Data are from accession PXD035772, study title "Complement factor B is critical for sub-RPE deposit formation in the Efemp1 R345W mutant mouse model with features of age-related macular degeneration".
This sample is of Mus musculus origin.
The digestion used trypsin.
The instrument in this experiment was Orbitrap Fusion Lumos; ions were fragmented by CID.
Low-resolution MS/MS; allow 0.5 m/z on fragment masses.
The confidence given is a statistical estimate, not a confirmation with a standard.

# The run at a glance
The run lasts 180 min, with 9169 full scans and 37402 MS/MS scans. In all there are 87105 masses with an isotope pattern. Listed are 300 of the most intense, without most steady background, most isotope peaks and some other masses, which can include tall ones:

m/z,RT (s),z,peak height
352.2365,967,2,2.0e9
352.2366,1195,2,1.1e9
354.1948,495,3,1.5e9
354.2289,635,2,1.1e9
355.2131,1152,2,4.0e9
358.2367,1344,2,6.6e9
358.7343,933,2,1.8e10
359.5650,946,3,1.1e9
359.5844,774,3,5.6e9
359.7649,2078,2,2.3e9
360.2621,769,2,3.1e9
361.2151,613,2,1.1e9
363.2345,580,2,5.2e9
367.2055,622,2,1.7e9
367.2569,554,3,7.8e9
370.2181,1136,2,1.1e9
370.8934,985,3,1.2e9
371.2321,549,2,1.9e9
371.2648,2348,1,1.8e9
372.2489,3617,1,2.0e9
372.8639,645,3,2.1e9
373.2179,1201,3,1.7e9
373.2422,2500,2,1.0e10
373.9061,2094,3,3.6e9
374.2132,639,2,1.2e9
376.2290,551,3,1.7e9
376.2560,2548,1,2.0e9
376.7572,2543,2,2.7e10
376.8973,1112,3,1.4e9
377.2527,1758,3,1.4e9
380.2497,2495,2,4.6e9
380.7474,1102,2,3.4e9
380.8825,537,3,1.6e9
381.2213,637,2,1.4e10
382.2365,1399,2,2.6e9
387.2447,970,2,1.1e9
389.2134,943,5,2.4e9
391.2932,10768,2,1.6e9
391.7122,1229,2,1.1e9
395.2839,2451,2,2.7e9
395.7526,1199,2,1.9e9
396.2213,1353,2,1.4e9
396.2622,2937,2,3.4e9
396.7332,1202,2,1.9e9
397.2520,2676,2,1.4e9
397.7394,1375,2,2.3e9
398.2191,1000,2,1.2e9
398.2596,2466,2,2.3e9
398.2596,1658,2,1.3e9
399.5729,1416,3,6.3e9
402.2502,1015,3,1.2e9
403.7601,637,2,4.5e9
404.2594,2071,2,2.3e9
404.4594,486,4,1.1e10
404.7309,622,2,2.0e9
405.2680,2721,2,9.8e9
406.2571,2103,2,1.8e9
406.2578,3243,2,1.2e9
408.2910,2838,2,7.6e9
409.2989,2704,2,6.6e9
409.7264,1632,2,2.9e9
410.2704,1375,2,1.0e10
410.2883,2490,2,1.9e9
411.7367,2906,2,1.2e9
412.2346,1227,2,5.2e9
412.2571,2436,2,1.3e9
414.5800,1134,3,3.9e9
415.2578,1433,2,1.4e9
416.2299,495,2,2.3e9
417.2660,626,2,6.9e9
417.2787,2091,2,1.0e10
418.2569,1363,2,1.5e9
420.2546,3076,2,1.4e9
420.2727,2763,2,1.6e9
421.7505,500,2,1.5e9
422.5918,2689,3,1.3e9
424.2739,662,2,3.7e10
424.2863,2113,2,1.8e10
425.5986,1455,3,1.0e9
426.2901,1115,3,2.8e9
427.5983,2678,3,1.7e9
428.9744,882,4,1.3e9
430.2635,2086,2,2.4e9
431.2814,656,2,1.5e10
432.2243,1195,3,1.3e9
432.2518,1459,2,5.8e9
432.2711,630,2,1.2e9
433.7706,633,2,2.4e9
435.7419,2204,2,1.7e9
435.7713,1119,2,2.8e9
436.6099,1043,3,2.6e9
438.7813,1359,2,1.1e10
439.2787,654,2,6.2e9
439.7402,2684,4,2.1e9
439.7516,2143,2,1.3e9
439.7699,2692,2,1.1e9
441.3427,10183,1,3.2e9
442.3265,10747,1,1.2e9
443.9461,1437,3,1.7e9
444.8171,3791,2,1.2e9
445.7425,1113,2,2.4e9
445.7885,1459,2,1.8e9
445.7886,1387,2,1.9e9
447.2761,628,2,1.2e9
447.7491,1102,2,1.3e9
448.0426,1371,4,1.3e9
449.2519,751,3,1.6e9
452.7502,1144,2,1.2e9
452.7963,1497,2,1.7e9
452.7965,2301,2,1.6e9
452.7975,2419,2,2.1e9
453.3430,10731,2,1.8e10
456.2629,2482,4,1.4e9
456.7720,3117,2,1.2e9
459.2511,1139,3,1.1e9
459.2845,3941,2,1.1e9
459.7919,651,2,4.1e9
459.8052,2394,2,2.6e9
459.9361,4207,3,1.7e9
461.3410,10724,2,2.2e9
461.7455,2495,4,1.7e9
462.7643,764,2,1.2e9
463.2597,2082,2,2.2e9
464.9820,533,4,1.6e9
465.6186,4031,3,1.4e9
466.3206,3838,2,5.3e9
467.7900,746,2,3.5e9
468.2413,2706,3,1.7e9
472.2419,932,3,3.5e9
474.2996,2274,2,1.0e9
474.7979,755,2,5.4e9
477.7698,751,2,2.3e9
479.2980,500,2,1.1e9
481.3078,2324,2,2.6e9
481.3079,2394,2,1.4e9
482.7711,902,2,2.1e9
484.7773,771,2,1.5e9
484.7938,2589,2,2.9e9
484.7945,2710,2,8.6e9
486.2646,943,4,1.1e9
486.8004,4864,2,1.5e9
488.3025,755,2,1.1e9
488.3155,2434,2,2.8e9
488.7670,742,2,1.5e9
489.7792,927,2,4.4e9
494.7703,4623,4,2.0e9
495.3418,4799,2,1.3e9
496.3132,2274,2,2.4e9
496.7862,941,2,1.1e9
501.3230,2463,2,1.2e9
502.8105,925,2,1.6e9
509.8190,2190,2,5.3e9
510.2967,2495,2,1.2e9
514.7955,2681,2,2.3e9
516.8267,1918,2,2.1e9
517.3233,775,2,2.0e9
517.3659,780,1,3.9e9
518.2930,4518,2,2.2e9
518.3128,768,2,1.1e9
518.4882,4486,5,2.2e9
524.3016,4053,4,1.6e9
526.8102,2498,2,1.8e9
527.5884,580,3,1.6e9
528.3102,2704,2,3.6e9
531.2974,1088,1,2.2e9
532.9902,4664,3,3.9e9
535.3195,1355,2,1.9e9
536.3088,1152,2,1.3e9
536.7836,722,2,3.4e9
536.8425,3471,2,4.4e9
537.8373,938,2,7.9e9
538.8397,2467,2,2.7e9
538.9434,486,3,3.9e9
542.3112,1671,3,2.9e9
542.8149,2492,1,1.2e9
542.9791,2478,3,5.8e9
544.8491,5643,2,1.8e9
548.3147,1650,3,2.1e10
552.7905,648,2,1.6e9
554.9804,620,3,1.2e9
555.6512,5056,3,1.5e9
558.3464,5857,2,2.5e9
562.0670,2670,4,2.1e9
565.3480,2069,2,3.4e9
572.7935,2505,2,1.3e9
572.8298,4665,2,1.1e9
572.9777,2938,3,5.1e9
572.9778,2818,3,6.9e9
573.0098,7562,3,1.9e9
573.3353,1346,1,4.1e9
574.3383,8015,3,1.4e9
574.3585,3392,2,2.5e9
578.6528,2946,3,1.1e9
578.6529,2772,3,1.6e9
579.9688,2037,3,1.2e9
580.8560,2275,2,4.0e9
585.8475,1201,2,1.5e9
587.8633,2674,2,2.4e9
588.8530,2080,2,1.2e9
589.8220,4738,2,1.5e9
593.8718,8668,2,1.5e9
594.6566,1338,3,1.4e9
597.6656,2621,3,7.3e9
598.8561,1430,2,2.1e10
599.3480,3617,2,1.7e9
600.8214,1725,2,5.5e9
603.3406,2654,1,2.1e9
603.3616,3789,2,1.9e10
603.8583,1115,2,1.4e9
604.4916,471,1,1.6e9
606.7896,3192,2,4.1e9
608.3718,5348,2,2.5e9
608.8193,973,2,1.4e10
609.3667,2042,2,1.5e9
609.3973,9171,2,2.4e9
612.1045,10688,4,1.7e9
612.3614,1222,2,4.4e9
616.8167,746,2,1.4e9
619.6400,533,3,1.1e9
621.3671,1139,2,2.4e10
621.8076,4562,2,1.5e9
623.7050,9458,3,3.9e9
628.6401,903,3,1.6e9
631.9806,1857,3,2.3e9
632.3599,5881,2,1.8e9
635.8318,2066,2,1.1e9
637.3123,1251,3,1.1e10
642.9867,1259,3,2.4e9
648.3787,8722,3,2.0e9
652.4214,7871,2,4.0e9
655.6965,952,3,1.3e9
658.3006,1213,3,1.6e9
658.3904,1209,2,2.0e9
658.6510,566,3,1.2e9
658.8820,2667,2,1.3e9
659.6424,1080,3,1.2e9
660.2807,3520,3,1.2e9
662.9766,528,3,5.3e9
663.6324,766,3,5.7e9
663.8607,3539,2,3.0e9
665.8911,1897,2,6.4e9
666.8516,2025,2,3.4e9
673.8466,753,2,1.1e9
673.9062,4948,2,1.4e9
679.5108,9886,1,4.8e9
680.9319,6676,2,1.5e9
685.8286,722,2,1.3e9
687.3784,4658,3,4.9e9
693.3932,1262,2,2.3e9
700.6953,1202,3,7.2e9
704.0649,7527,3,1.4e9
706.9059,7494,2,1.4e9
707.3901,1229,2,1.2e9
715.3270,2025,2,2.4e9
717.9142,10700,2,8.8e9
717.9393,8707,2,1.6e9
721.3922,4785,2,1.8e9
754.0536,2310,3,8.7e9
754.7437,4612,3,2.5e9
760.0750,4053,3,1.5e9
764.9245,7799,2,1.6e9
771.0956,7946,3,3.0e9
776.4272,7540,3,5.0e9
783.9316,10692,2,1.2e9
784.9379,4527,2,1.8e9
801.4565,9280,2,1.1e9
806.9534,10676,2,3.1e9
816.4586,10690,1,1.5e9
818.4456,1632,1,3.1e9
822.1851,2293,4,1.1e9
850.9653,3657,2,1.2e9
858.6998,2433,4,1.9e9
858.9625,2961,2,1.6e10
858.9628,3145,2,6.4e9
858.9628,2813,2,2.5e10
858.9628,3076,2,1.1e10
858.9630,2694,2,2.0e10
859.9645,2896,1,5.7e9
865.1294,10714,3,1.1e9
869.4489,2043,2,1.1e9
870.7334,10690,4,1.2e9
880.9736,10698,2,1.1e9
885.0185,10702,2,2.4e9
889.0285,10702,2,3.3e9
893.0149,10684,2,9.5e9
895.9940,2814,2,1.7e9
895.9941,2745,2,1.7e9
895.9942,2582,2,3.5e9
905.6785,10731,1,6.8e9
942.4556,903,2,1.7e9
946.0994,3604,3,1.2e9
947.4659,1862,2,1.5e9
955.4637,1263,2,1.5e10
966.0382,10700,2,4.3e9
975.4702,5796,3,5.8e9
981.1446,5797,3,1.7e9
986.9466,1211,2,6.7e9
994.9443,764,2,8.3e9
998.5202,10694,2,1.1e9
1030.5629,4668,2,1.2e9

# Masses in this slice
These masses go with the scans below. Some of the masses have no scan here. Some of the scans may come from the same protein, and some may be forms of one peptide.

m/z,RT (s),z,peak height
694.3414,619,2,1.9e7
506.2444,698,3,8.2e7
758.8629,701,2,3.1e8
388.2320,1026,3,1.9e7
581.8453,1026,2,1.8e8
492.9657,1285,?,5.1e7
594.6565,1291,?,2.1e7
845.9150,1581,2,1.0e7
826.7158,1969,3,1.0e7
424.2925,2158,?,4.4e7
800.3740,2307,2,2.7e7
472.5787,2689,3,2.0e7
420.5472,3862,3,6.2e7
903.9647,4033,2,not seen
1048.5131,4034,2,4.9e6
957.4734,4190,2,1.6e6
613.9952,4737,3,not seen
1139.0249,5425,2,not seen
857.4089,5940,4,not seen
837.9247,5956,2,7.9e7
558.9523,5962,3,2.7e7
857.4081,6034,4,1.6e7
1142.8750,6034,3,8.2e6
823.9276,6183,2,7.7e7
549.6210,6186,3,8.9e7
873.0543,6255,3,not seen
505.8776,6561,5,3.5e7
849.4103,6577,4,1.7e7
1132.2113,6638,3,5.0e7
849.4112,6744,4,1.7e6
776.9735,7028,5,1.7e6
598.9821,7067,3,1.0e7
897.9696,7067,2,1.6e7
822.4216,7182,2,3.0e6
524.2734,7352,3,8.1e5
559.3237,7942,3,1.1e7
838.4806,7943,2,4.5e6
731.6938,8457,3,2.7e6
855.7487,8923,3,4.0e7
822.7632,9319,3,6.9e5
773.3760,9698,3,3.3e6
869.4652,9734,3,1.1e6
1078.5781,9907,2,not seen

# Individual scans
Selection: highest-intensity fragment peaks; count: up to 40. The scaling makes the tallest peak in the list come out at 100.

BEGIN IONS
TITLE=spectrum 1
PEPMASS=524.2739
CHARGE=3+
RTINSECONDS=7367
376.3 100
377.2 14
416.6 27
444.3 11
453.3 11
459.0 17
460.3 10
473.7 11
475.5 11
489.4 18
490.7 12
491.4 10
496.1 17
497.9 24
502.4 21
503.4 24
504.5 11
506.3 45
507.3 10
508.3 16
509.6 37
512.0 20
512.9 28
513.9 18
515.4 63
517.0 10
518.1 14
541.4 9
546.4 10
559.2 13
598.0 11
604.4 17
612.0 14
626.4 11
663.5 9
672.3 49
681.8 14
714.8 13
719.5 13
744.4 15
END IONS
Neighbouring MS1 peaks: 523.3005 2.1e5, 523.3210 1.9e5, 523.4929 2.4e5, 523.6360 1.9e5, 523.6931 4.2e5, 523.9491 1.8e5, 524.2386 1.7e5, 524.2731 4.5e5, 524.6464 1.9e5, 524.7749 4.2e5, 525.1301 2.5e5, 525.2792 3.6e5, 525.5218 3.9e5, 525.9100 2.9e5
Identified fragments: none
Interpretation: no confident match

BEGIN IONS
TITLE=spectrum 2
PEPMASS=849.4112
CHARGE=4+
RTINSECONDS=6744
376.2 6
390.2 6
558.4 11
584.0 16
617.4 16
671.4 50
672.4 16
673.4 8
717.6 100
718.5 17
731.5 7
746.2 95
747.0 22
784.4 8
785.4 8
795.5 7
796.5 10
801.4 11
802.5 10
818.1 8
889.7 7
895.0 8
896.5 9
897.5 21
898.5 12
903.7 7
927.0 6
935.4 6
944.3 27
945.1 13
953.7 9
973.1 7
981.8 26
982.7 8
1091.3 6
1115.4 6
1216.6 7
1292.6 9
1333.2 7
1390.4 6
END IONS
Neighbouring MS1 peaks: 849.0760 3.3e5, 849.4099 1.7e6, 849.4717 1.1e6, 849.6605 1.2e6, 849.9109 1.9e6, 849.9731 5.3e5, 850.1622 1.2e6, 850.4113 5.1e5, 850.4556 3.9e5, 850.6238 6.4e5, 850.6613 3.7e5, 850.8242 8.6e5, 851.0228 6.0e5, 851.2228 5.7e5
Identified fragments: y1 (376.2); b1 (390.2); b3 (558.4); y11++ (584.0); y4 (617.4); b4 (671.4); b4 isotope (672.4); y14++ (717.6); y6 (731.5); y15++ (746.2); y7-H2O (784.4); y16++ (795.5); y7 (802.5); y18++ (896.5); b16++ (981.8); y21++ (1091.3)
Interpretation: [TMT6plex]-C[Carbamidomethyl]PALPNAC[Carbamidomethyl]TC[Carbamidomethyl]TQDSVGPP[Oxidation]GPP[Oxidation]GPAGGP[Oxidation]GAK[TMT6plex], doubtful; alternatively [TMT6plex]-C[Carbamidomethyl]PALPNAC[Carbamidomethyl]TC[Carbamidomethyl]TQDSVGPP[Oxidation]GPPGP[Oxidation]AGGP[Oxidation]GAK[TMT6plex], doubtful

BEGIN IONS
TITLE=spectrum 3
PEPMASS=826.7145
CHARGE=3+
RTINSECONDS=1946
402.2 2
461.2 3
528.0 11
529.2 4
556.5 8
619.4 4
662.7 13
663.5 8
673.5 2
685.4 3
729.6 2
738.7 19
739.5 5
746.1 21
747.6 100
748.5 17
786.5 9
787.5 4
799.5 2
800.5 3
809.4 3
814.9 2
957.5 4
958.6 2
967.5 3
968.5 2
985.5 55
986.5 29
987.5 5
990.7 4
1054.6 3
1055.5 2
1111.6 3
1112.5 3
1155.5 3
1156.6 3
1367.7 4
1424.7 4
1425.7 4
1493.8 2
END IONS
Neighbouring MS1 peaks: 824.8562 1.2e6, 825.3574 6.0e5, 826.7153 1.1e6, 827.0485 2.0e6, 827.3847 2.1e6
Identified fragments: b2 (402.2); y4 (461.2); y11++ (528.0); y6 (619.4); y14++ (662.7); b5 (685.4); y16-H2O++ (738.7); y16++ (747.6); b6 (800.5); y10 (957.5); y10 isotope (958.6); b8-H2O (967.5); b8 (985.5); b8 isotope (986.5); y21++ (990.7); y11 (1054.6); y11 isotope (1055.5); y12 (1111.6); b10 (1155.5); b10 isotope (1156.6); b12 (1367.7); b13 (1424.7); b13 isotope (1425.7); y16 (1493.8)
Interpretation: [TMT6plex]-GDPGEDGQP[Oxidation]GPDGPP[Oxidation]GPAGTTGQR, leaning

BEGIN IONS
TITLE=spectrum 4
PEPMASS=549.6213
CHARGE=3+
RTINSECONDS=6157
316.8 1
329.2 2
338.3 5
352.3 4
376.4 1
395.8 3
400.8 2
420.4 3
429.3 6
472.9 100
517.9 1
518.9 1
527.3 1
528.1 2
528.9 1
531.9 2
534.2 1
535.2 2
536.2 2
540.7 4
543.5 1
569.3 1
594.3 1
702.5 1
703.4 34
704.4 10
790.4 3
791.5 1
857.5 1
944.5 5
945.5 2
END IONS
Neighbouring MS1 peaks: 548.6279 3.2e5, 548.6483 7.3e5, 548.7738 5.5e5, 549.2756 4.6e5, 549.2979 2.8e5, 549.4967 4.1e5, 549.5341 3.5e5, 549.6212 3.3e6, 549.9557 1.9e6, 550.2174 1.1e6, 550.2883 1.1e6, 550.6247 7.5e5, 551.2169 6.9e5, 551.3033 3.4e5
Identified fragments: y2 (338.3); b4++ (352.3); y6++ (395.8); b6++ (429.3); y8++ (472.9); b2 (535.2); b4 (703.4); b4 isotope (704.4); y6 (790.4); y6 isotope (791.5); y8 (944.5); y8 isotope (945.5)
Interpretation: [TMT6plex]-W[Trp->Kynurenin]DPAPGPVQQYR, fairly confident

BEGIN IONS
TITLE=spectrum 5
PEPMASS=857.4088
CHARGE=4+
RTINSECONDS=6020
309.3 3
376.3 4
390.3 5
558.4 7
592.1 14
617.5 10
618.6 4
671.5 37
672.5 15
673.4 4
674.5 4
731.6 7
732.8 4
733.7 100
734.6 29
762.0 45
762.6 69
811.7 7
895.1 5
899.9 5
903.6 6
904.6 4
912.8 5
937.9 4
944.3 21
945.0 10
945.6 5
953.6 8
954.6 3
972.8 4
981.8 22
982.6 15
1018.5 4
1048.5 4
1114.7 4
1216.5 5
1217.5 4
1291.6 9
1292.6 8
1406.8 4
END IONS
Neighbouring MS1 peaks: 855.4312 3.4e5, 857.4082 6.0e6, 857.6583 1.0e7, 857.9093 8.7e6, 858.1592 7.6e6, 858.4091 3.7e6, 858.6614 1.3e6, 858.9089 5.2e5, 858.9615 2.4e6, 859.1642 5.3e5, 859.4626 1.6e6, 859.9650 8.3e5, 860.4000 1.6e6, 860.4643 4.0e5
Identified fragments: y4++ (309.3); y1 (376.3); b1 (390.3); b3 (558.4); y11++ (592.1); y4 (617.5); y4 isotope (618.6); b4 (671.5); b4 isotope (672.5); y5 (674.5); y6 (731.6); y14++ (733.7); y15++ (762.0); y16++ (811.7); y18++ (912.8); b15-H2O++ (944.3); b7 (953.6); b7 isotope (954.6); b16++ (981.8)
Interpretation: [TMT6plex]-C[Carbamidomethyl]PALPNAC[Carbamidomethyl]TC[Carbamidomethyl]TQDSVGP[Oxidation]P[Oxidation]GPP[Oxidation]GP[Oxidation]AGGP[Oxidation]GAK[TMT6plex], doubtful; alternatively [TMT6plex]-C[Carbamidomethyl]PALPNAC[Carbamidomethyl]TC[Carbamidomethyl]TQDSVGPP[Oxidation]GP[Oxidation]P[Oxidation]GP[Oxidation]AGGP[Oxidation]GAK[TMT6plex], doubtful; alternatively [TMT6plex]-C[Carbamidomethyl]PALPNAC[Carbamidomethyl]TC[Carbamidomethyl]TQDSVGP[Oxidation]P[Oxidation]GP[Oxidation]P[Oxidation]GPAGGP[Oxidation]GAK[TMT6plex], doubtful

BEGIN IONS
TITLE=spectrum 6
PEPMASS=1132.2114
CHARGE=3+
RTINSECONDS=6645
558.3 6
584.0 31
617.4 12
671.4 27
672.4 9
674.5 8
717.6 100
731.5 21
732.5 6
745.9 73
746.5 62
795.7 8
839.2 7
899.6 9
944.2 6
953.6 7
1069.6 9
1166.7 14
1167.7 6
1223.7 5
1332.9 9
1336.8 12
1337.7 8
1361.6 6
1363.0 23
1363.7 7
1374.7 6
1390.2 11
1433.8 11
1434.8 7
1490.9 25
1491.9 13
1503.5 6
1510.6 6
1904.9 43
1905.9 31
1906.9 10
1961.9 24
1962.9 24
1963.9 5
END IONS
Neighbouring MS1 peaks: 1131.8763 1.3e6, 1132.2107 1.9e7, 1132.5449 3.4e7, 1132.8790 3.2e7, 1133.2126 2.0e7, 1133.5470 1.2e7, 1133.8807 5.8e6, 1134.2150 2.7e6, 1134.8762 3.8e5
Identified fragments: b3 (558.3); y11++ (584.0); y4 (617.4); b4 (671.4); b4 isotope (672.4); y5 (674.5); y14++ (717.6); y6 (731.5); y6 isotope (732.5); y15++ (745.9); y16++ (795.7); y17++ (839.2); y8 (899.6); b15-H2O++ (944.2); b7 (953.6); y10 (1069.6); y11 (1166.7); y11 isotope (1167.7); y12 (1223.7); b24++ (1332.9); y13 (1336.8); y13 isotope (1337.7); y26++ (1363.0); b10 (1374.7); y14 (1433.8); y14 isotope (1434.8); y15 (1490.9); y15 isotope (1491.9); y29++ (1503.5); b29++ (1510.6); b15 (1904.9); b15 isotope (1905.9); b16 (1961.9); b16 isotope (1962.9)
Interpretation: [TMT6plex]-C[Carbamidomethyl]PALPNAC[Carbamidomethyl]TC[Carbamidomethyl]TQDSVGPP[Oxidation]GPP[Oxidation]GPAGGP[Oxidation]GAK[TMT6plex], leaning

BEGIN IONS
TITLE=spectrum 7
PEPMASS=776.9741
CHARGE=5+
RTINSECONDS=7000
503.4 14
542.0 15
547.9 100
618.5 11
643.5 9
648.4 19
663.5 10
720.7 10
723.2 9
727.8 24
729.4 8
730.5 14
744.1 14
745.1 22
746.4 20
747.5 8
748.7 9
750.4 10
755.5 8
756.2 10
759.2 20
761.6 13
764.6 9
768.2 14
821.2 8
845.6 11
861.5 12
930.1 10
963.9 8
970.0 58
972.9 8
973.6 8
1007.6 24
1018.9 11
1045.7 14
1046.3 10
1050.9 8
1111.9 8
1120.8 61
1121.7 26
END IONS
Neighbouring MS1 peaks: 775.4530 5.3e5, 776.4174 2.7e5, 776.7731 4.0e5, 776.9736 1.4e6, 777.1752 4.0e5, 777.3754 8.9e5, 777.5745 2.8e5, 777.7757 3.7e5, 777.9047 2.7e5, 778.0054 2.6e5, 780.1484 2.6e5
Identified fragments: y4 (503.4); y5 (618.5); b4 (643.5); y6-NH3 (729.4); b5 (730.5); y6 (746.4); y6 isotope (747.5); b12++ (821.2); y7 (861.5); b23+++ (970.0); b16++ or b25+++ (1045.7); y26+++ (1050.9); y19++ (1120.8)
Interpretation: [TMT6plex]-DIANSPHELYRN[Deamidated]NYATMRPDSTEIDQDTINR via the M+1 peak, leaning; alternatively [TMT6plex]-DIANSPHELYRNN[Deamidated]YATMRPDSTEIDQDTINR via the M+1 peak, doubtful

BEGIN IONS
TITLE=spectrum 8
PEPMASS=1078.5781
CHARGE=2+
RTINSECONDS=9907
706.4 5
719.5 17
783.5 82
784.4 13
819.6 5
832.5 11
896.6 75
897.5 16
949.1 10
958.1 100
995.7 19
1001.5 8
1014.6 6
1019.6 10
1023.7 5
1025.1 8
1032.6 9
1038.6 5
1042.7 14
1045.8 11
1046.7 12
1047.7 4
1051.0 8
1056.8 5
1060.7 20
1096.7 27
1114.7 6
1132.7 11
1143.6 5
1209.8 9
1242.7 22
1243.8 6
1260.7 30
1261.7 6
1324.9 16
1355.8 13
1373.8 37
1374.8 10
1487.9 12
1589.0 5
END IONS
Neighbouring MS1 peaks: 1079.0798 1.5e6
Identified fragments: y4 (783.5); y4 isotope (784.4); b7 (832.5); y5 (896.6); y5 isotope (897.5); y14-H2O++ (949.1); y14++ (958.1); y6 (995.7); a9 (1032.6); b9 (1060.7); y7 (1096.7); b10-H2O (1143.6); y8 (1209.8); b11-H2O (1242.7); b11 (1260.7); b11 isotope (1261.7); y9 (1324.9); b12-H2O (1355.8); b12 (1373.8); b12 isotope (1374.8); y10 (1487.9); y11 (1589.0)
Interpretation: LQPQTTYDITVLPM[Oxidation]YK[TMT6plex], leaning; alternatively LQPQTTYDITVLP[Oxidation]MYK[TMT6plex], doubtful

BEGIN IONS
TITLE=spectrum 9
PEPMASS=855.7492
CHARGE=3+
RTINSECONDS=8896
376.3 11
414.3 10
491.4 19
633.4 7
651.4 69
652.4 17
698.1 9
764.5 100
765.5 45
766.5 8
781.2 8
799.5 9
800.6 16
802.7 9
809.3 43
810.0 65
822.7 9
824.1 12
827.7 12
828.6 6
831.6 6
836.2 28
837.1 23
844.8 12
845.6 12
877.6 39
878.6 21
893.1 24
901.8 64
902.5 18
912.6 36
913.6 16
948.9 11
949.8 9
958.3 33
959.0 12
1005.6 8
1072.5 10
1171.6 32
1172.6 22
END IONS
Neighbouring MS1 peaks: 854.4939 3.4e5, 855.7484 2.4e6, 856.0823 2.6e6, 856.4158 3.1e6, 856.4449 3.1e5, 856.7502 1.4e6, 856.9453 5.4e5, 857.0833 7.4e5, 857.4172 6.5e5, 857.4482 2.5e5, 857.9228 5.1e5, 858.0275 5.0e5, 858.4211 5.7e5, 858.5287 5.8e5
Identified fragments: y1 (376.3); b2 (414.3); y2 (491.4); y3-H2O (633.4); y3 (651.4); y3 isotope (652.4); y10++ (698.1); y4 (764.5); y4 isotope (765.5); b11++ (781.2); b5 (799.5); b12-H2O++ (800.6); b12++ (809.3); y12++ (827.7); b13-H2O++ (836.2); y5 (877.6); y5 isotope (878.6); b14++ (901.8); b6 (912.6); b6 isotope (913.6); b15++ (958.3); y7 (1005.6); b7 (1072.5); b8 (1171.6); b8 isotope (1172.6)
Interpretation: [TMT6plex]-PSPC[Carbamidomethyl]QIC[Carbamidomethyl]VC[Carbamidomethyl]DNGAILC[Carbamidomethyl]DK[TMT6plex], confident

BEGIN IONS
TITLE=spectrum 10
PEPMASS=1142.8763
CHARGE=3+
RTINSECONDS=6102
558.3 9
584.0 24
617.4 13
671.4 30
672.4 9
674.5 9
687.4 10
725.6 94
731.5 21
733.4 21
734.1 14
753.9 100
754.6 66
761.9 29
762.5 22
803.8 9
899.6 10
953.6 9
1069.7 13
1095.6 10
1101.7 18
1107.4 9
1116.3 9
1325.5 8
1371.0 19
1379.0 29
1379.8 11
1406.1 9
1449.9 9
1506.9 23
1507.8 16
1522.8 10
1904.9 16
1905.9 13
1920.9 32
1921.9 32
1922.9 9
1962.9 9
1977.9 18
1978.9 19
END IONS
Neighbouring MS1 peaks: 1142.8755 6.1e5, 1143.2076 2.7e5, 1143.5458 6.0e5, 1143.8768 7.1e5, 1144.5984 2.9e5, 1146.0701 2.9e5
Identified fragments: none
Interpretation: unassigned

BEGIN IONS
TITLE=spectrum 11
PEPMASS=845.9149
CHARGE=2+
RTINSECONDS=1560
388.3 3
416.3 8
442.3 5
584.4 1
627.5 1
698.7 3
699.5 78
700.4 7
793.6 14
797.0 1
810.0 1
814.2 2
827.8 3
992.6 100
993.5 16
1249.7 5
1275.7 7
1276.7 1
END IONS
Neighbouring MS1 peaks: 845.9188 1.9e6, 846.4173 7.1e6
Identified fragments: a2 (388.3); b2 (416.3); y4 (442.3); b4 (584.4); b5 (699.5); b5 isotope (700.4); y10 (992.6); y10 isotope (993.5); b11 (1249.7); y13 (1275.7); y13 isotope (1276.7)
Interpretation: [TMT6plex]-GEPADPGPP[Oxidation]GEP[Oxidation]GPR, doubtful; alternatively [TMT6plex]-GEPADP[Oxidation]GPPGEP[Oxidation]GPR, doubtful

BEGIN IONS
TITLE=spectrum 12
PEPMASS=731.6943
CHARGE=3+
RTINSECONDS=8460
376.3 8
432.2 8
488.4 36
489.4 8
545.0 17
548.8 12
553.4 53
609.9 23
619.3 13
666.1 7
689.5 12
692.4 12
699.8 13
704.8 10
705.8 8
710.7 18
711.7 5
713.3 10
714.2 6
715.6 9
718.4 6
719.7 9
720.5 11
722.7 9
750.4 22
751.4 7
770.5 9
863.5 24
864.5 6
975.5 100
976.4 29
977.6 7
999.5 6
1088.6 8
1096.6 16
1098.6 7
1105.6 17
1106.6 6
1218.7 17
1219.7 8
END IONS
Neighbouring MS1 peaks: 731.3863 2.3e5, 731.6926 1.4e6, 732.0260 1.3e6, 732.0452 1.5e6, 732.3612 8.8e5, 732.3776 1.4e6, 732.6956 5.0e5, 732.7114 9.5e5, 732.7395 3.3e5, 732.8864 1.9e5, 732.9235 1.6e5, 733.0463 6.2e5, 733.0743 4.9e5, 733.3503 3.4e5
Identified fragments: y8++ (488.4); y9++ (545.0); b7++ (553.4); b8++ (609.9); b3 (619.3); y11++ (666.1); b10++ (715.6); y12++ (722.7); b4 (750.4); b4 isotope (751.4); b5 (863.5); b5 isotope (864.5); y8 (975.5); y8 isotope (976.4); b6 (977.6); y9 (1088.6); b7 (1105.6); b7 isotope (1106.6); b8 (1218.7); b8 isotope (1219.7)
Interpretation: [TMT6plex]-FNQMLNQIPNDYHSSR, fairly confident

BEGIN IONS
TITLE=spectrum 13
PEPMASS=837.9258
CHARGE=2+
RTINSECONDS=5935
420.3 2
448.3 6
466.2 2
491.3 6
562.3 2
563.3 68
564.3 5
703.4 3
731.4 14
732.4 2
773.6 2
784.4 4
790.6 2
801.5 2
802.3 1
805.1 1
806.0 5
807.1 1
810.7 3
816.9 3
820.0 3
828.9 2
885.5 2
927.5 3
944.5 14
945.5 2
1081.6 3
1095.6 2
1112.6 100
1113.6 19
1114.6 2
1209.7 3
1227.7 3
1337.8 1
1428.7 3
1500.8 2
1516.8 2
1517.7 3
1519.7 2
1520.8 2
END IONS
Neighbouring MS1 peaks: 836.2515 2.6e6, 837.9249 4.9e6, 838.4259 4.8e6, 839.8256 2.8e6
Compared with scan 4, the neutral mass is about 27.99 Da heavier. The peaks in common include scan 4's y8. Shifted by that mass: that scan's b2 to 563.3, b4 to 731.4.
Identified fragments: a1 (420.3); y3 (466.2); b2 (563.3); b2 isotope (564.3); a4 (703.4); b4 (731.4); b4 isotope (732.4); precursor-H2O++ (828.9); b6 (885.5); y8-NH3 (927.5); y8 (944.5); y8 isotope (945.5); b8 (1081.6); y10-NH3 (1095.6); y10 (1112.6); y10 isotope (1113.6); y11 (1227.7); b10 (1337.8); b11 (1500.8)
Interpretation: [TMT6plex]-W[Dioxidation]DPAPGPVQQYR, fairly confident

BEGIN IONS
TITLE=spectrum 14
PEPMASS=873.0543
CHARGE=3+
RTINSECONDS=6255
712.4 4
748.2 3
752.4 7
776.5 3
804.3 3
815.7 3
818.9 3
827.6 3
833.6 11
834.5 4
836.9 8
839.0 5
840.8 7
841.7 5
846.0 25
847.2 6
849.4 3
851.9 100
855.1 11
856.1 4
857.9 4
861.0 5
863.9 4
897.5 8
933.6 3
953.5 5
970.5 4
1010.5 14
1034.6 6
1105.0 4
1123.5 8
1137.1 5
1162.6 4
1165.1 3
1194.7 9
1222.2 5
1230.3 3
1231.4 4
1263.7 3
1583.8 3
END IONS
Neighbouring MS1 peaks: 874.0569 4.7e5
Identified fragments: b4 (752.4); b12-H2O++ (851.9); b12++ (861.0); y7 (897.5); y15++ (933.6); b14++ (953.5); b6 (1010.5); y8 (1034.6); b7 (1123.5); y18++ (1137.1); y9 (1162.6); b17++ (1165.1); b8 (1194.7); b18++ (1222.2); y10 (1263.7); b11 (1583.8)
Interpretation: [TMT6plex]-DEYDEEIAC[Carbamidomethyl]TQHGQM[Oxidation]YLNR, confident

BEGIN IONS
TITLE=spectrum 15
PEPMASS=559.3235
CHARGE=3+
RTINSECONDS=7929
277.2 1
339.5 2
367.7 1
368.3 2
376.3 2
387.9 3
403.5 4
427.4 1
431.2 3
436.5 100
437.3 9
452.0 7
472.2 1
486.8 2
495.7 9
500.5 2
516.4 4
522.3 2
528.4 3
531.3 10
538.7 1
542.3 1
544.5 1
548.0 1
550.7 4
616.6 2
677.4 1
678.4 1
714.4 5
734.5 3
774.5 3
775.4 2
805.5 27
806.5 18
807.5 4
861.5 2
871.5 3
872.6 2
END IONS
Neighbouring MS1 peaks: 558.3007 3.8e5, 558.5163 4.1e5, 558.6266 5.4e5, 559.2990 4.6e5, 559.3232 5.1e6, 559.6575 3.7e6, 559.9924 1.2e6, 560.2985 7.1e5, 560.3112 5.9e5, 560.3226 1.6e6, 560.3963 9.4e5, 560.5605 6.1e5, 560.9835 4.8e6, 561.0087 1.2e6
Identified fragments: y5++ (387.9); b7++ (403.5); y6++ (436.5); b8++ (452.0); b6 (734.5); y5 (774.5); b7 (805.5); b7 isotope (806.5); y6 (871.5); y6 isotope (872.6)
Interpretation: [TMT6plex]-FASAAGAPPPGFK[TMT6plex], confident

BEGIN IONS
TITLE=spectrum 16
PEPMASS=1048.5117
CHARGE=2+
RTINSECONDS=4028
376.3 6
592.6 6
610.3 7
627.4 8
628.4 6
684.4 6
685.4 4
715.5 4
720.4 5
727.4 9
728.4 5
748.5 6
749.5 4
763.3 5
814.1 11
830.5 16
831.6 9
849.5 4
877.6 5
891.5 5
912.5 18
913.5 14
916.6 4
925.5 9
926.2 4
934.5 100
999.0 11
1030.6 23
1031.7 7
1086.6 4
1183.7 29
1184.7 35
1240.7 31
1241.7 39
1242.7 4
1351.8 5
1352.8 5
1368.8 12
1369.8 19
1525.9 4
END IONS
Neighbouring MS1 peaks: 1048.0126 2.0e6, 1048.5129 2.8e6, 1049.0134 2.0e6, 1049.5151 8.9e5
Identified fragments: none
Interpretation: unidentified

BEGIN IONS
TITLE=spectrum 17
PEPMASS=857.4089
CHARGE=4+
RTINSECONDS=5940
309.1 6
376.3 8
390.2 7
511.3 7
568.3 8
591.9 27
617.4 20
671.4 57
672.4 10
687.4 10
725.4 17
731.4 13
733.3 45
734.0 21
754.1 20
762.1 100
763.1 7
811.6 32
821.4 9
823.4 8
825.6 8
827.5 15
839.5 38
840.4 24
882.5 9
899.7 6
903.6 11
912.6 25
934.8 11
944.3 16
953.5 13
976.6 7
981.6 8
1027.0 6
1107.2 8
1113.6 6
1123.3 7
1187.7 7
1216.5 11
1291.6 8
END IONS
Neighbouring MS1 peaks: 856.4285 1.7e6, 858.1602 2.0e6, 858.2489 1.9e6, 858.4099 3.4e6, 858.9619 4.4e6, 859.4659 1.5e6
Identified fragments: y4++ (309.1); y1 (376.3); b1 (390.2); y11++ (591.9); y4 (617.4); b4 (671.4); b4 isotope (672.4); y6 (731.4); y14++ (733.3); y15++ (762.1); y16++ (811.6); b6 (882.5); y8 (899.7); y18-H2O++ or b14++ (903.6); y18++ (912.6); b7 (953.5); y19++ (976.6); b16++ (981.6); y20++ (1027.0); y21++ (1107.2); b8 (1113.6); b19++ (1123.3)
Interpretation: [TMT6plex]-C[Carbamidomethyl]PALPNAC[Carbamidomethyl]TC[Carbamidomethyl]TQDSVGP[Oxidation]P[Oxidation]GP[Oxidation]P[Oxidation]GPAGGP[Oxidation]GAK[TMT6plex], tentative; alternatively [TMT6plex]-C[Carbamidomethyl]PALPNAC[Carbamidomethyl]TC[Carbamidomethyl]TQDSVGP[Oxidation]P[Oxidation]GPP[Oxidation]GP[Oxidation]AGGP[Oxidation]GAK[TMT6plex], doubtful

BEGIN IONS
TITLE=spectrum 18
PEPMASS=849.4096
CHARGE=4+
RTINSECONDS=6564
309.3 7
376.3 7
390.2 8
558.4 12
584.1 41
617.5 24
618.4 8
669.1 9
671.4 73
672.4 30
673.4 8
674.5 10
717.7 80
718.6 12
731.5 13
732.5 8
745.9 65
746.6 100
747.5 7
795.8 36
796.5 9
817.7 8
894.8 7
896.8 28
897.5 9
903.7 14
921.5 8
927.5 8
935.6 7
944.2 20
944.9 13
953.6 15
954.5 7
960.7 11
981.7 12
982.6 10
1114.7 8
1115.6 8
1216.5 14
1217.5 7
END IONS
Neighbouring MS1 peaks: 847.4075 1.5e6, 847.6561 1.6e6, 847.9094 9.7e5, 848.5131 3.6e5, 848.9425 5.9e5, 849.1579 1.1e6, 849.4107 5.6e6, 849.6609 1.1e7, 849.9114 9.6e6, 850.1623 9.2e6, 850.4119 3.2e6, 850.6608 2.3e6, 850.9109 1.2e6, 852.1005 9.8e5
Identified fragments: y4++ (309.3); y1 (376.3); b1 (390.2); b3 (558.4); y11++ (584.1); y4 (617.5); y4 isotope (618.4); y13++ (669.1); b4 (671.4); b4 isotope (672.4); y5 (674.5); y14++ (717.7); y6 (731.5); y15++ (745.9); y16++ (795.8); y18++ (896.8); b14++ (903.7); b7-H2O (935.6); b15-H2O++ (944.2); b7 (953.6); b7 isotope (954.5); y19++ (960.7); b16++ (981.7)
Interpretation: [TMT6plex]-C[Carbamidomethyl]PALPNAC[Carbamidomethyl]TC[Carbamidomethyl]TQDSVGPP[Oxidation]GPP[Oxidation]GPAGGP[Oxidation]GAK[TMT6plex], tentative; alternatively [TMT6plex]-C[Carbamidomethyl]PALPNAC[Carbamidomethyl]TC[Carbamidomethyl]TQDSVGPP[Oxidation]GPPGP[Oxidation]AGGP[Oxidation]GAK[TMT6plex], doubtful

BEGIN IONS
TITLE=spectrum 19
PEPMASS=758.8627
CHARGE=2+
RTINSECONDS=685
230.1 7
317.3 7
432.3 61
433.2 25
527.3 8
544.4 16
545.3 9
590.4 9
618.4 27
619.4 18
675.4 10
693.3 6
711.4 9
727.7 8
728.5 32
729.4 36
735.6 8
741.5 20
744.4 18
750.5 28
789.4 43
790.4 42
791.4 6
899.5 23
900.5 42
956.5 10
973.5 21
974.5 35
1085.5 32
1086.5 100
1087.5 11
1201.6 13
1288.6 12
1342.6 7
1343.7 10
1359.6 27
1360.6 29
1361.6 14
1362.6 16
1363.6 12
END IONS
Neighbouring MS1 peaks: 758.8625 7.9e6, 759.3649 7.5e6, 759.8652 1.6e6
Identified fragments: b1 (317.3); b2 (432.3); y5-NH3 (527.3); y5 (544.4); a4 (590.4); b4 (618.4); b5 (675.4); y7-NH3 (711.4); y7 (728.5); b6 (789.4); y9 (899.5); b8-NH3 (956.5); b8 (973.5); y11 (1085.5); b12 (1342.6)
Interpretation: [TMT6plex]-SDGEGNPSPSQGR, confident

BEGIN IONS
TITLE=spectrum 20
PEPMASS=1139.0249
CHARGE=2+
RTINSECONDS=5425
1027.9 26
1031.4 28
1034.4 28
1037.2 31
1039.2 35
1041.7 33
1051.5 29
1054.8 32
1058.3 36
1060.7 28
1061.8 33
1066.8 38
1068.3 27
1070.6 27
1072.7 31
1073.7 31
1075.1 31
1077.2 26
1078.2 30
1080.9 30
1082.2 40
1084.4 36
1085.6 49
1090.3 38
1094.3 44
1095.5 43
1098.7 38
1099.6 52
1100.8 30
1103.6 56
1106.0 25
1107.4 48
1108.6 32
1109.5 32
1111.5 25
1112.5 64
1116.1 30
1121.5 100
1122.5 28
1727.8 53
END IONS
Identified fragments: b10 (1060.7)
Interpretation: [TMT6plex]-AYSPLGGGAGSYC[Carbamidomethyl]ASSNADSR, tentative

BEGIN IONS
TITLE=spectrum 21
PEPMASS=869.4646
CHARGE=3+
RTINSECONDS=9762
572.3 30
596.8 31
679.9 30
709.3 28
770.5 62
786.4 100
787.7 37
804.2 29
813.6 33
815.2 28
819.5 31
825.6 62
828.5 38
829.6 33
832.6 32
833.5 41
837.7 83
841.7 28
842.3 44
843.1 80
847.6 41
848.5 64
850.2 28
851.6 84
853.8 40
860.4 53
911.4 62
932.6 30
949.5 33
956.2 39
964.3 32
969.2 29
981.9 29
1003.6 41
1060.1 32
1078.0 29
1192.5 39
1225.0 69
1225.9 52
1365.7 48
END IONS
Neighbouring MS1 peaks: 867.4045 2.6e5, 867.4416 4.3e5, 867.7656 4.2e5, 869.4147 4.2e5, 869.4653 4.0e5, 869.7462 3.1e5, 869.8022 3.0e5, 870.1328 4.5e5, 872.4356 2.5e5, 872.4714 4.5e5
Identified fragments: b4 (572.3); b11-H2O++ (679.9); b6 (786.4); y14++ (911.4); y6 (932.6); b7 (949.5); y7 (1003.6); b16++ (1060.1); b9 (1192.5)
Interpretation: [TMT6plex]-GVADVDYNELANIASK[TMT6plex]PSER, fairly confident

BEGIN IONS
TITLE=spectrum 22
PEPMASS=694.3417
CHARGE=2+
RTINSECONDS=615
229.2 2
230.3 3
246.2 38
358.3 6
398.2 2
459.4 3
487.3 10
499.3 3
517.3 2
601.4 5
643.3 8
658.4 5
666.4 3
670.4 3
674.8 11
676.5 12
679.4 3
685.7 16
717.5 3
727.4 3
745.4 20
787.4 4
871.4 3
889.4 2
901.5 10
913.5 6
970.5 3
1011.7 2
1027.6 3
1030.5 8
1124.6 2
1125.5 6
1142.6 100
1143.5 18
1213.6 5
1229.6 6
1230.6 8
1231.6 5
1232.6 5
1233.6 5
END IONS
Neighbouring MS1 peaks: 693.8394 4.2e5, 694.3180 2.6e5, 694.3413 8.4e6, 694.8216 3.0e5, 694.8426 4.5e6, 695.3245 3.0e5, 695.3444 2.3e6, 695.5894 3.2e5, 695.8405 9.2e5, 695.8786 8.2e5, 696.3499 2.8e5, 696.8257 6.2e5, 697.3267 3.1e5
Identified fragments: y2-NH3 (229.2); y2 (246.2); b1 (358.3); a2 (459.4); b2 (487.3); b3 (601.4); y7 (643.3); b4 (658.4); precursor-H2O++ (685.7); a5 (717.5); b5-H2O (727.4); b5 (745.4); y9 (787.4); y10 (901.5); b7 (913.5); b8 (970.5); b9 (1027.6); y11 (1030.5); b10-H2O (1124.6); b10-NH3 (1125.5); b10 (1142.6); b10 isotope (1143.5); b11 (1213.6)
Interpretation: [TMT6plex]-QENGSPAGGDAR, confident

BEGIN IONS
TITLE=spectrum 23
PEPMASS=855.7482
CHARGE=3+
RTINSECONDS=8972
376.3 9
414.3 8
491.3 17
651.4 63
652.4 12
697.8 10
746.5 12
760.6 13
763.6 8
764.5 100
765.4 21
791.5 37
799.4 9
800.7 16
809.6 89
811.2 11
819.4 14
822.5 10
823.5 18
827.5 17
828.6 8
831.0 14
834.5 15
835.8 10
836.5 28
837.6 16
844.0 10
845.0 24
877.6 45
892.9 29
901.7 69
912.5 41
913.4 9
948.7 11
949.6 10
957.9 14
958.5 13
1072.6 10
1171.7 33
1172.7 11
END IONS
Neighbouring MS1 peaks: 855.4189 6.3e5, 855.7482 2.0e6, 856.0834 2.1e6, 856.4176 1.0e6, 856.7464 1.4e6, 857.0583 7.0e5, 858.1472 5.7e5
Same precursor as scan 9. The peaks in common include scan 9's b15++, y1, y2, y3, y4, y5, y10++ and y12++.
Identified fragments: y1 (376.3); b2 (414.3); y2 (491.3); y3 (651.4); y3 isotope (652.4); y10++ (697.8); y4-H2O (746.5); y4 (764.5); y4 isotope (765.4); b5 (799.4); b12++ (809.6); y12++ (827.5); b13++ (845.0); y5 (877.6); b14++ (901.7); b6 (912.5); b6 isotope (913.4); y6 (948.7); b15++ (957.9); b7 (1072.6); b8 (1171.7); b8 isotope (1172.7)
Interpretation: [TMT6plex]-PSPC[Carbamidomethyl]QIC[Carbamidomethyl]VC[Carbamidomethyl]DNGAILC[Carbamidomethyl]DK[TMT6plex], confident

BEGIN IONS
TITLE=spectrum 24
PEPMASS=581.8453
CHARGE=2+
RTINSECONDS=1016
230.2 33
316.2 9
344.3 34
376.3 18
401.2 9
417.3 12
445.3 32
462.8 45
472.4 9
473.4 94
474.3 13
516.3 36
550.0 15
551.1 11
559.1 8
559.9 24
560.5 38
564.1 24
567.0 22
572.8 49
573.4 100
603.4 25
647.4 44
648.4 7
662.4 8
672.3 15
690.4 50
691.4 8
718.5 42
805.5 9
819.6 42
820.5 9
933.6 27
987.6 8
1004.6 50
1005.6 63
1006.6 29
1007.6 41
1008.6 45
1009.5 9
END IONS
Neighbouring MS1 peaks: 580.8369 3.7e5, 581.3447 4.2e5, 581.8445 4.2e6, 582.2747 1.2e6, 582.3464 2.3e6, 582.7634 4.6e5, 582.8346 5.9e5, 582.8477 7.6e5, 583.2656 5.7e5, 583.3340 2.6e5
Identified fragments: a1 (316.2); b1 (344.3); y1 (376.3); y6-H2O++ (401.2); a2 (417.3); b2 (445.3); y2 (473.4); y2 isotope (474.3); b3 (516.3); y3 (560.5); precursor-H2O++ (572.8); b4 (603.4); y4 (647.4); y4 isotope (648.4); a5 (662.4); b5-H2O (672.3); b5 (690.4); b5 isotope (691.4); y5 (718.5); y6 (819.6); y6 isotope (820.5)
Interpretation: [TMT6plex]-NTASSPK[TMT6plex], confident

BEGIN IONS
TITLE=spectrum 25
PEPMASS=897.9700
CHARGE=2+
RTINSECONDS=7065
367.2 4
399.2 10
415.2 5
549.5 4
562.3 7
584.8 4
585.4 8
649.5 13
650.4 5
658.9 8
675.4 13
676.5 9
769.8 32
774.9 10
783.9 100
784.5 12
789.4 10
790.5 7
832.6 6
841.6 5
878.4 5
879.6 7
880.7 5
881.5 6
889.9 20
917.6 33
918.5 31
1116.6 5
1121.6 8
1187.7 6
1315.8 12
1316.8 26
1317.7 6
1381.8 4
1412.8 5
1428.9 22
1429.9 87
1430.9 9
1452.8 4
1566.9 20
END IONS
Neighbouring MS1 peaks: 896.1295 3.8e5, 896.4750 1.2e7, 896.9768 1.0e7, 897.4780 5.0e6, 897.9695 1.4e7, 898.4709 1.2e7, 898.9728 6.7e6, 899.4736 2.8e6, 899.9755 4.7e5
Identified fragments: y3 (367.2); b2 (415.2); b3 (562.3); b4 (675.4); b12-NH3++ or b12-H2O++ (774.9); b12++ (783.9); b5 (789.4); y8 (878.4); precursor-NH3++ (889.9); b6 (917.6); b10 (1315.8); b11 (1428.9)
Interpretation: [TMT6plex]-NAFINQPTAELHPN, confident

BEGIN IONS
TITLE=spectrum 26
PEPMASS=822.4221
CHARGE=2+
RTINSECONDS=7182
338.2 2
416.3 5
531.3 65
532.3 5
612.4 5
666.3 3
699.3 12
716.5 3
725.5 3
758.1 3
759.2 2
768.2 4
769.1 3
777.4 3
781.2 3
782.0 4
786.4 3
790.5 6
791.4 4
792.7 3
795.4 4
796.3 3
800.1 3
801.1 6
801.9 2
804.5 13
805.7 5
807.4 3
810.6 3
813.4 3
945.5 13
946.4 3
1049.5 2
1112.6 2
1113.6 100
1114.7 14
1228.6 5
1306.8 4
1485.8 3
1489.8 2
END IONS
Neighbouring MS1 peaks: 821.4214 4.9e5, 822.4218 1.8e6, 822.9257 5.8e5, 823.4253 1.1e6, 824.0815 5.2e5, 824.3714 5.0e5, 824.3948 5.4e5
Identified fragments: y2 (338.2); b1 (416.3); b2 (531.3); b2 isotope (532.3); b4 (699.3); precursor-H2O++ (813.4); y8 (945.5); y8 isotope (946.4); b8 (1049.5); y10 (1113.6); y10 isotope (1114.7); y11 (1228.6); b10 (1306.8)
Interpretation: [TMT6plex]-WDPAPGPVQQ[Deamidated]YR, tentative; alternatively [TMT6plex]-WDPAPGPVQ[Deamidated]QYR, doubtful

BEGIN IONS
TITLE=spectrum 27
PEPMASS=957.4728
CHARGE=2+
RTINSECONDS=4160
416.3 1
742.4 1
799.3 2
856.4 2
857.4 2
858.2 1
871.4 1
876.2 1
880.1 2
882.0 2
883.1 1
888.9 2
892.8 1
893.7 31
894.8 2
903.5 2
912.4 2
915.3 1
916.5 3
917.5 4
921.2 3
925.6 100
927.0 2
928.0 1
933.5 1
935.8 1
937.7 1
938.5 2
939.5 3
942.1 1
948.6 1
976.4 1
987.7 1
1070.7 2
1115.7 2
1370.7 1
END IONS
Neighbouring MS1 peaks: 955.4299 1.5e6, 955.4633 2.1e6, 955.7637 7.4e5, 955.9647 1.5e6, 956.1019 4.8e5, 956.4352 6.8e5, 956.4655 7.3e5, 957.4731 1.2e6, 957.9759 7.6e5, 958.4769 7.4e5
Identified fragments: none
Interpretation: [TMT6plex]-GEAGPTGPM[Oxidation]GAM[Oxidation]GPLGPR, fairly confident

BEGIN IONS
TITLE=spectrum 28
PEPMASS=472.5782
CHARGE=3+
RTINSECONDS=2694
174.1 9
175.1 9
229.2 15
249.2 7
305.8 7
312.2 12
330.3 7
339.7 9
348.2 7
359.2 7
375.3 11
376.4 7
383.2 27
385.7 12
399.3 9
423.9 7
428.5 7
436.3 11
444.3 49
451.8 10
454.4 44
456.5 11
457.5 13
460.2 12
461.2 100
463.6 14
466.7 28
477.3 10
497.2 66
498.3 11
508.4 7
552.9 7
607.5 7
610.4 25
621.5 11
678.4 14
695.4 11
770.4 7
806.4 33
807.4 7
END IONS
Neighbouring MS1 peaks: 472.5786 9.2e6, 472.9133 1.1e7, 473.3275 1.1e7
Identified fragments: y1 (175.1); y4++ (249.2); y5++ (305.8); y2 (312.2); y3 (383.2); b2 (460.2); precursor-H2O+++ (466.7); y4 (497.2); y4 isotope (498.3); b6-H2O++ (508.4); b7++ (552.9); y5 (610.4); b8++ (621.5); b3 (678.4); b4 (806.4); b4 isotope (807.4)
Interpretation: [TMT6plex]-TEW[Dioxidation]QLNAHR, fairly confident

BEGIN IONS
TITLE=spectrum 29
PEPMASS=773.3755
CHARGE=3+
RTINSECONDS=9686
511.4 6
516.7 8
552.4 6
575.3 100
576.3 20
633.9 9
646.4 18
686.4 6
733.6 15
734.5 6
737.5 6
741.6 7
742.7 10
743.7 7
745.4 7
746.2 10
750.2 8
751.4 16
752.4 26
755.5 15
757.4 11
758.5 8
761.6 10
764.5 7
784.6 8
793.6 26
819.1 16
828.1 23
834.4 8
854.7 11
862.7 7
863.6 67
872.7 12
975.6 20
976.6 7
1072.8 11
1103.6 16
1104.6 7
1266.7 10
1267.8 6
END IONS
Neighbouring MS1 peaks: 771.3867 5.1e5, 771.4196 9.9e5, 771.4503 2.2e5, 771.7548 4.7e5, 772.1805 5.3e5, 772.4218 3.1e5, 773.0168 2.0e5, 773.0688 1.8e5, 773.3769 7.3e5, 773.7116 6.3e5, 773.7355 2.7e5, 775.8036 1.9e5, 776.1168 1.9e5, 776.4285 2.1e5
Identified fragments: b9++ (552.4); y5 (575.3); y5 isotope (576.3); b10++ (633.9); y6 (646.4); b11++ (742.7); b5-H2O (757.4); b12-H2O++ (784.6); b12++ (793.6); b13-H2O++ (828.1); y8 (834.4); b14-H2O++ (863.6); b14++ (872.7); b7 (975.6); b7 isotope (976.6); b18++ (1072.8); b9 (1103.6); b9 isotope (1104.6); b10 (1266.7); b10 isotope (1267.8)
Interpretation: [TMT6plex]-DITDTSIGAYW[Dioxidation]TSAP[Oxidation]GMVR, doubtful; alternatively [TMT6plex]-DITDTSIGAYW[Dioxidation]TSAPGM[Oxidation]VR, doubtful

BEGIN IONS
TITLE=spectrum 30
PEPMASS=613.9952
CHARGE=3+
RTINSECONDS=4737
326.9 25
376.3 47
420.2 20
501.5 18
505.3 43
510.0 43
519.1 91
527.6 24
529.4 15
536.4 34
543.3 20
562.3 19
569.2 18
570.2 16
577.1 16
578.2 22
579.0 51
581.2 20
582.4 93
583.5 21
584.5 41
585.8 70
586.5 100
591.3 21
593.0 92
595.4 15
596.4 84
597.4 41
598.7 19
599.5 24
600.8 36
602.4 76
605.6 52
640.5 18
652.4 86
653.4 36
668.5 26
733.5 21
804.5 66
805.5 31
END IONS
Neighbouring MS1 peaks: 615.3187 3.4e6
Identified fragments: y3++ (326.9); y1 (376.3); y2 (505.3); y7++ (519.1); y3 (652.4); y3 isotope (653.4); b11++ (668.5); b6 (804.5); b6 isotope (805.5)
Interpretation: [TMT6plex]-GLTSSEPTSVM[Oxidation]EK[TMT6plex], fairly confident

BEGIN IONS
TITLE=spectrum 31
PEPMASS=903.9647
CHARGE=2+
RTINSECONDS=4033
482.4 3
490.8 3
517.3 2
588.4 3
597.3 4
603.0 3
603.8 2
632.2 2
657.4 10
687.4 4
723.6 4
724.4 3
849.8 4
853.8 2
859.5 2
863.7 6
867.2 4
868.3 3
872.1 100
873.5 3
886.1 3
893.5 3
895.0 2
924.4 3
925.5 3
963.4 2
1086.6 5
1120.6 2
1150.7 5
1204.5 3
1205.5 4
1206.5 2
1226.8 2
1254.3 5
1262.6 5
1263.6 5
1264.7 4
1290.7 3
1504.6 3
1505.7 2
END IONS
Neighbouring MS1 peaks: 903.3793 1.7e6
Identified fragments: b3 (517.3); b4 (588.4); y6 (657.4); b5 (687.4); y8 (859.5); precursor-H2O++ (895.0); y10 (1120.6); b9 (1150.7); b10 (1263.6); b10 isotope (1264.7); y12 (1290.7)
Interpretation: [TMT6plex]-STVAVNM[Oxidation]SDLGSQPR, fairly confident

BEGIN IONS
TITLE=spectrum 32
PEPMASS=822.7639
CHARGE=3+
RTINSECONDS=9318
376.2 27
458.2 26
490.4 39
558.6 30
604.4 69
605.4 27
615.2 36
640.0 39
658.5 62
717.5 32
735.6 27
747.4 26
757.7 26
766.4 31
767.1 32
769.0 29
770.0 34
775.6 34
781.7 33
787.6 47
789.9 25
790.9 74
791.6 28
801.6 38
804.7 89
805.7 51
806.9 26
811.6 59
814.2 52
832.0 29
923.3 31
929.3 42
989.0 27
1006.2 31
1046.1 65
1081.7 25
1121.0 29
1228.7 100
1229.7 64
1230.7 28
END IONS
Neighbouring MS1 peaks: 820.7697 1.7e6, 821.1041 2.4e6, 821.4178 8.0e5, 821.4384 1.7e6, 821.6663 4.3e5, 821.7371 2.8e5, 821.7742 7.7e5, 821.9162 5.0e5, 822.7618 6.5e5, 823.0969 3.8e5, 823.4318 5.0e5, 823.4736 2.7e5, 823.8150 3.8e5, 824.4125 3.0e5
Identified fragments: y1 (376.2); y2 (490.4); y3 (604.4); y3 isotope (605.4); b9++ (615.2); b10++ (658.5); y4 (717.5); b12-H2O++ (766.4); b12++ (775.6); y5 (804.7); y5 isotope (805.7); b13++ (832.0); b16++ (989.0); b17++ (1046.1); b9 (1228.7); b9 isotope (1229.7)
Interpretation: [TMT6plex]-IQEEEAEGISSM[Oxidation]LSLNNK[TMT6plex], fairly confident

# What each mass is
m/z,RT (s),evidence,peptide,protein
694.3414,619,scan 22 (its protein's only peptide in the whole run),[TMT6plex]-QENGSPAGGDAR,Lpgat1 (rests on one peptide)
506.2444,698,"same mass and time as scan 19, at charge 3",[TMT6plex]-SDGEGNPSPSQGR,Col12a1
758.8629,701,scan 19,[TMT6plex]-SDGEGNPSPSQGR,Col12a1
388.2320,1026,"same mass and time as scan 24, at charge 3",[TMT6plex]-NTASSPK[TMT6plex],Pkp1
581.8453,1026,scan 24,[TMT6plex]-NTASSPK[TMT6plex],Pkp1
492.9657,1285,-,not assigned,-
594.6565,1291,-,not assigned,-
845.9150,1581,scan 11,[TMT6plex]-GEPADPGPP[Oxidation]GEP[Oxidation]GPR (only a guess),"Col6a2, if the peptide is right"
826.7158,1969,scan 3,[TMT6plex]-GDPGEDGQP[Oxidation]GPDGPP[Oxidation]GPAGTTGQR (uncertain),"Col5a2, if the peptide is right"
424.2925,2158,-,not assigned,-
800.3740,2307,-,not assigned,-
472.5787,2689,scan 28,[TMT6plex]-TEW[Dioxidation]QLNAHR,Col12a1
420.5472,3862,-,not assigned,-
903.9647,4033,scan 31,[TMT6plex]-STVAVNM[Oxidation]SDLGSQPR,Itpr3
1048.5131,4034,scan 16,not assigned,-
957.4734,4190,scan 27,[TMT6plex]-GEAGPTGPM[Oxidation]GAM[Oxidation]GPLGPR,Col5a2
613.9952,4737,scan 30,[TMT6plex]-GLTSSEPTSVM[Oxidation]EK[TMT6plex],Col12a1
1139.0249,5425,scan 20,[TMT6plex]-AYSPLGGGAGSYC[Carbamidomethyl]ASSNADSR (uncertain),"Saraf, if the peptide is right"
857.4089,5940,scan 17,[TMT6plex]-C[Carbamidomethyl]PALPNAC[Carbamidomethyl]TC[Carbamidomethyl]TQDSVGP[Oxidation]P[Oxidation]GP[Oxidation]P[Oxidation]GPAGGP[Oxidation]GAK[TMT6plex] (uncertain),"Col12a1, if the peptide is right"
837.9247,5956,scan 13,[TMT6plex]-W[Dioxidation]DPAPGPVQQYR,Col12a1
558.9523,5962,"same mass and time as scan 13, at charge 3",[TMT6plex]-W[Dioxidation]DPAPGPVQQYR,Col12a1
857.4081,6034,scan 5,[TMT6plex]-C[Carbamidomethyl]PALPNAC[Carbamidomethyl]TC[Carbamidomethyl]TQDSVGP[Oxidation]P[Oxidation]GPP[Oxidation]GP[Oxidation]AGGP[Oxidation]GAK[TMT6plex] (only a guess),"Col12a1, if the peptide is right"
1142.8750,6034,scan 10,not assigned,-
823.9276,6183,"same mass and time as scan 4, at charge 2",[TMT6plex]-W[Trp->Kynurenin]DPAPGPVQQYR,Col12a1
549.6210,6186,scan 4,[TMT6plex]-W[Trp->Kynurenin]DPAPGPVQQYR,Col12a1
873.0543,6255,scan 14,[TMT6plex]-DEYDEEIAC[Carbamidomethyl]TQHGQM[Oxidation]YLNR,Col5a2
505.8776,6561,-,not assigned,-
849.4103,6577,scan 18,[TMT6plex]-C[Carbamidomethyl]PALPNAC[Carbamidomethyl]TC[Carbamidomethyl]TQDSVGPP[Oxidation]GPP[Oxidation]GPAGGP[Oxidation]GAK[TMT6plex] (only a guess),"Col12a1, if the peptide is right"
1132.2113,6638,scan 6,[TMT6plex]-C[Carbamidomethyl]PALPNAC[Carbamidomethyl]TC[Carbamidomethyl]TQDSVGPP[Oxidation]GPP[Oxidation]GPAGGP[Oxidation]GAK[TMT6plex] (uncertain),"Col12a1, if the peptide is right"
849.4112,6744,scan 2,[TMT6plex]-C[Carbamidomethyl]PALPNAC[Carbamidomethyl]TC[Carbamidomethyl]TQDSVGPP[Oxidation]GPP[Oxidation]GPAGGP[Oxidation]GAK[TMT6plex] (only a guess),"Col12a1, if the peptide is right"
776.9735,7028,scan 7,[TMT6plex]-DIANSPHELYRN[Deamidated]NYATMRPDSTEIDQDTINR via the M+1 peak (uncertain),Col6a2
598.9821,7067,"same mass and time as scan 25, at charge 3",[TMT6plex]-NAFINQPTAELHPN,Col12a1
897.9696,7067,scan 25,[TMT6plex]-NAFINQPTAELHPN,Col12a1
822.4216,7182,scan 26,[TMT6plex]-WDPAPGPVQQ[Deamidated]YR (site uncertain),Col12a1
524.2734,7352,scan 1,not assigned,-
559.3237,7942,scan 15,[TMT6plex]-FASAAGAPPPGFK[TMT6plex],Saraf
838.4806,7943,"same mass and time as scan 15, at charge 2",[TMT6plex]-FASAAGAPPPGFK[TMT6plex],Saraf
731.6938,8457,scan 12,[TMT6plex]-FNQMLNQIPNDYHSSR,Col12a1
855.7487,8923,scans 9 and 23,[TMT6plex]-PSPC[Carbamidomethyl]QIC[Carbamidomethyl]VC[Carbamidomethyl]DNGAILC[Carbamidomethyl]DK[TMT6plex],Col5a2
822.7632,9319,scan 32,[TMT6plex]-IQEEEAEGISSM[Oxidation]LSLNNK[TMT6plex],Itpr3
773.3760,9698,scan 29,[TMT6plex]-DITDTSIGAYW[Dioxidation]TSAP[Oxidation]GMVR (only a guess),"Col12a1, if the peptide is right"
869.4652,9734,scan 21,[TMT6plex]-GVADVDYNELANIASK[TMT6plex]PSER,Col12a1
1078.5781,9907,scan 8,LQPQTTYDITVLPM[Oxidation]YK[TMT6plex] (site uncertain),Col12a1

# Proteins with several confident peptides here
- Scans 4, 8, 12, 13, 19, 21, 25, 26, 28 and 30: 8 peptides of Collagen alpha-1(XII) chain (Col12a1, Q60847). These scans cover residues 409-421, 1055-1070, 1249-1257, 1956-1967, 2011-2023, 2461-2480, 2560-2573 and 2925-2940 of its 3120 residues. Scans 2, 5, 6, 17, 18 and 29 may belong here too.
- Scans 9, 14, 23 and 27: 3 peptides of Collagen alpha-2(V) chain (Col5a2, Q3U962). These scans cover residues 32-50, 55-72 and 319-336 of its 1497 residues. Scan 3 may belong here too.
- Scans 31 and 32: 2 peptides of Inositol 1,4,5-trisphosphate-gated calcium channel ITPR3 (Itpr3, P70227). These scans cover residues 1802-1816 and 2076-2093 of its 2670 residues.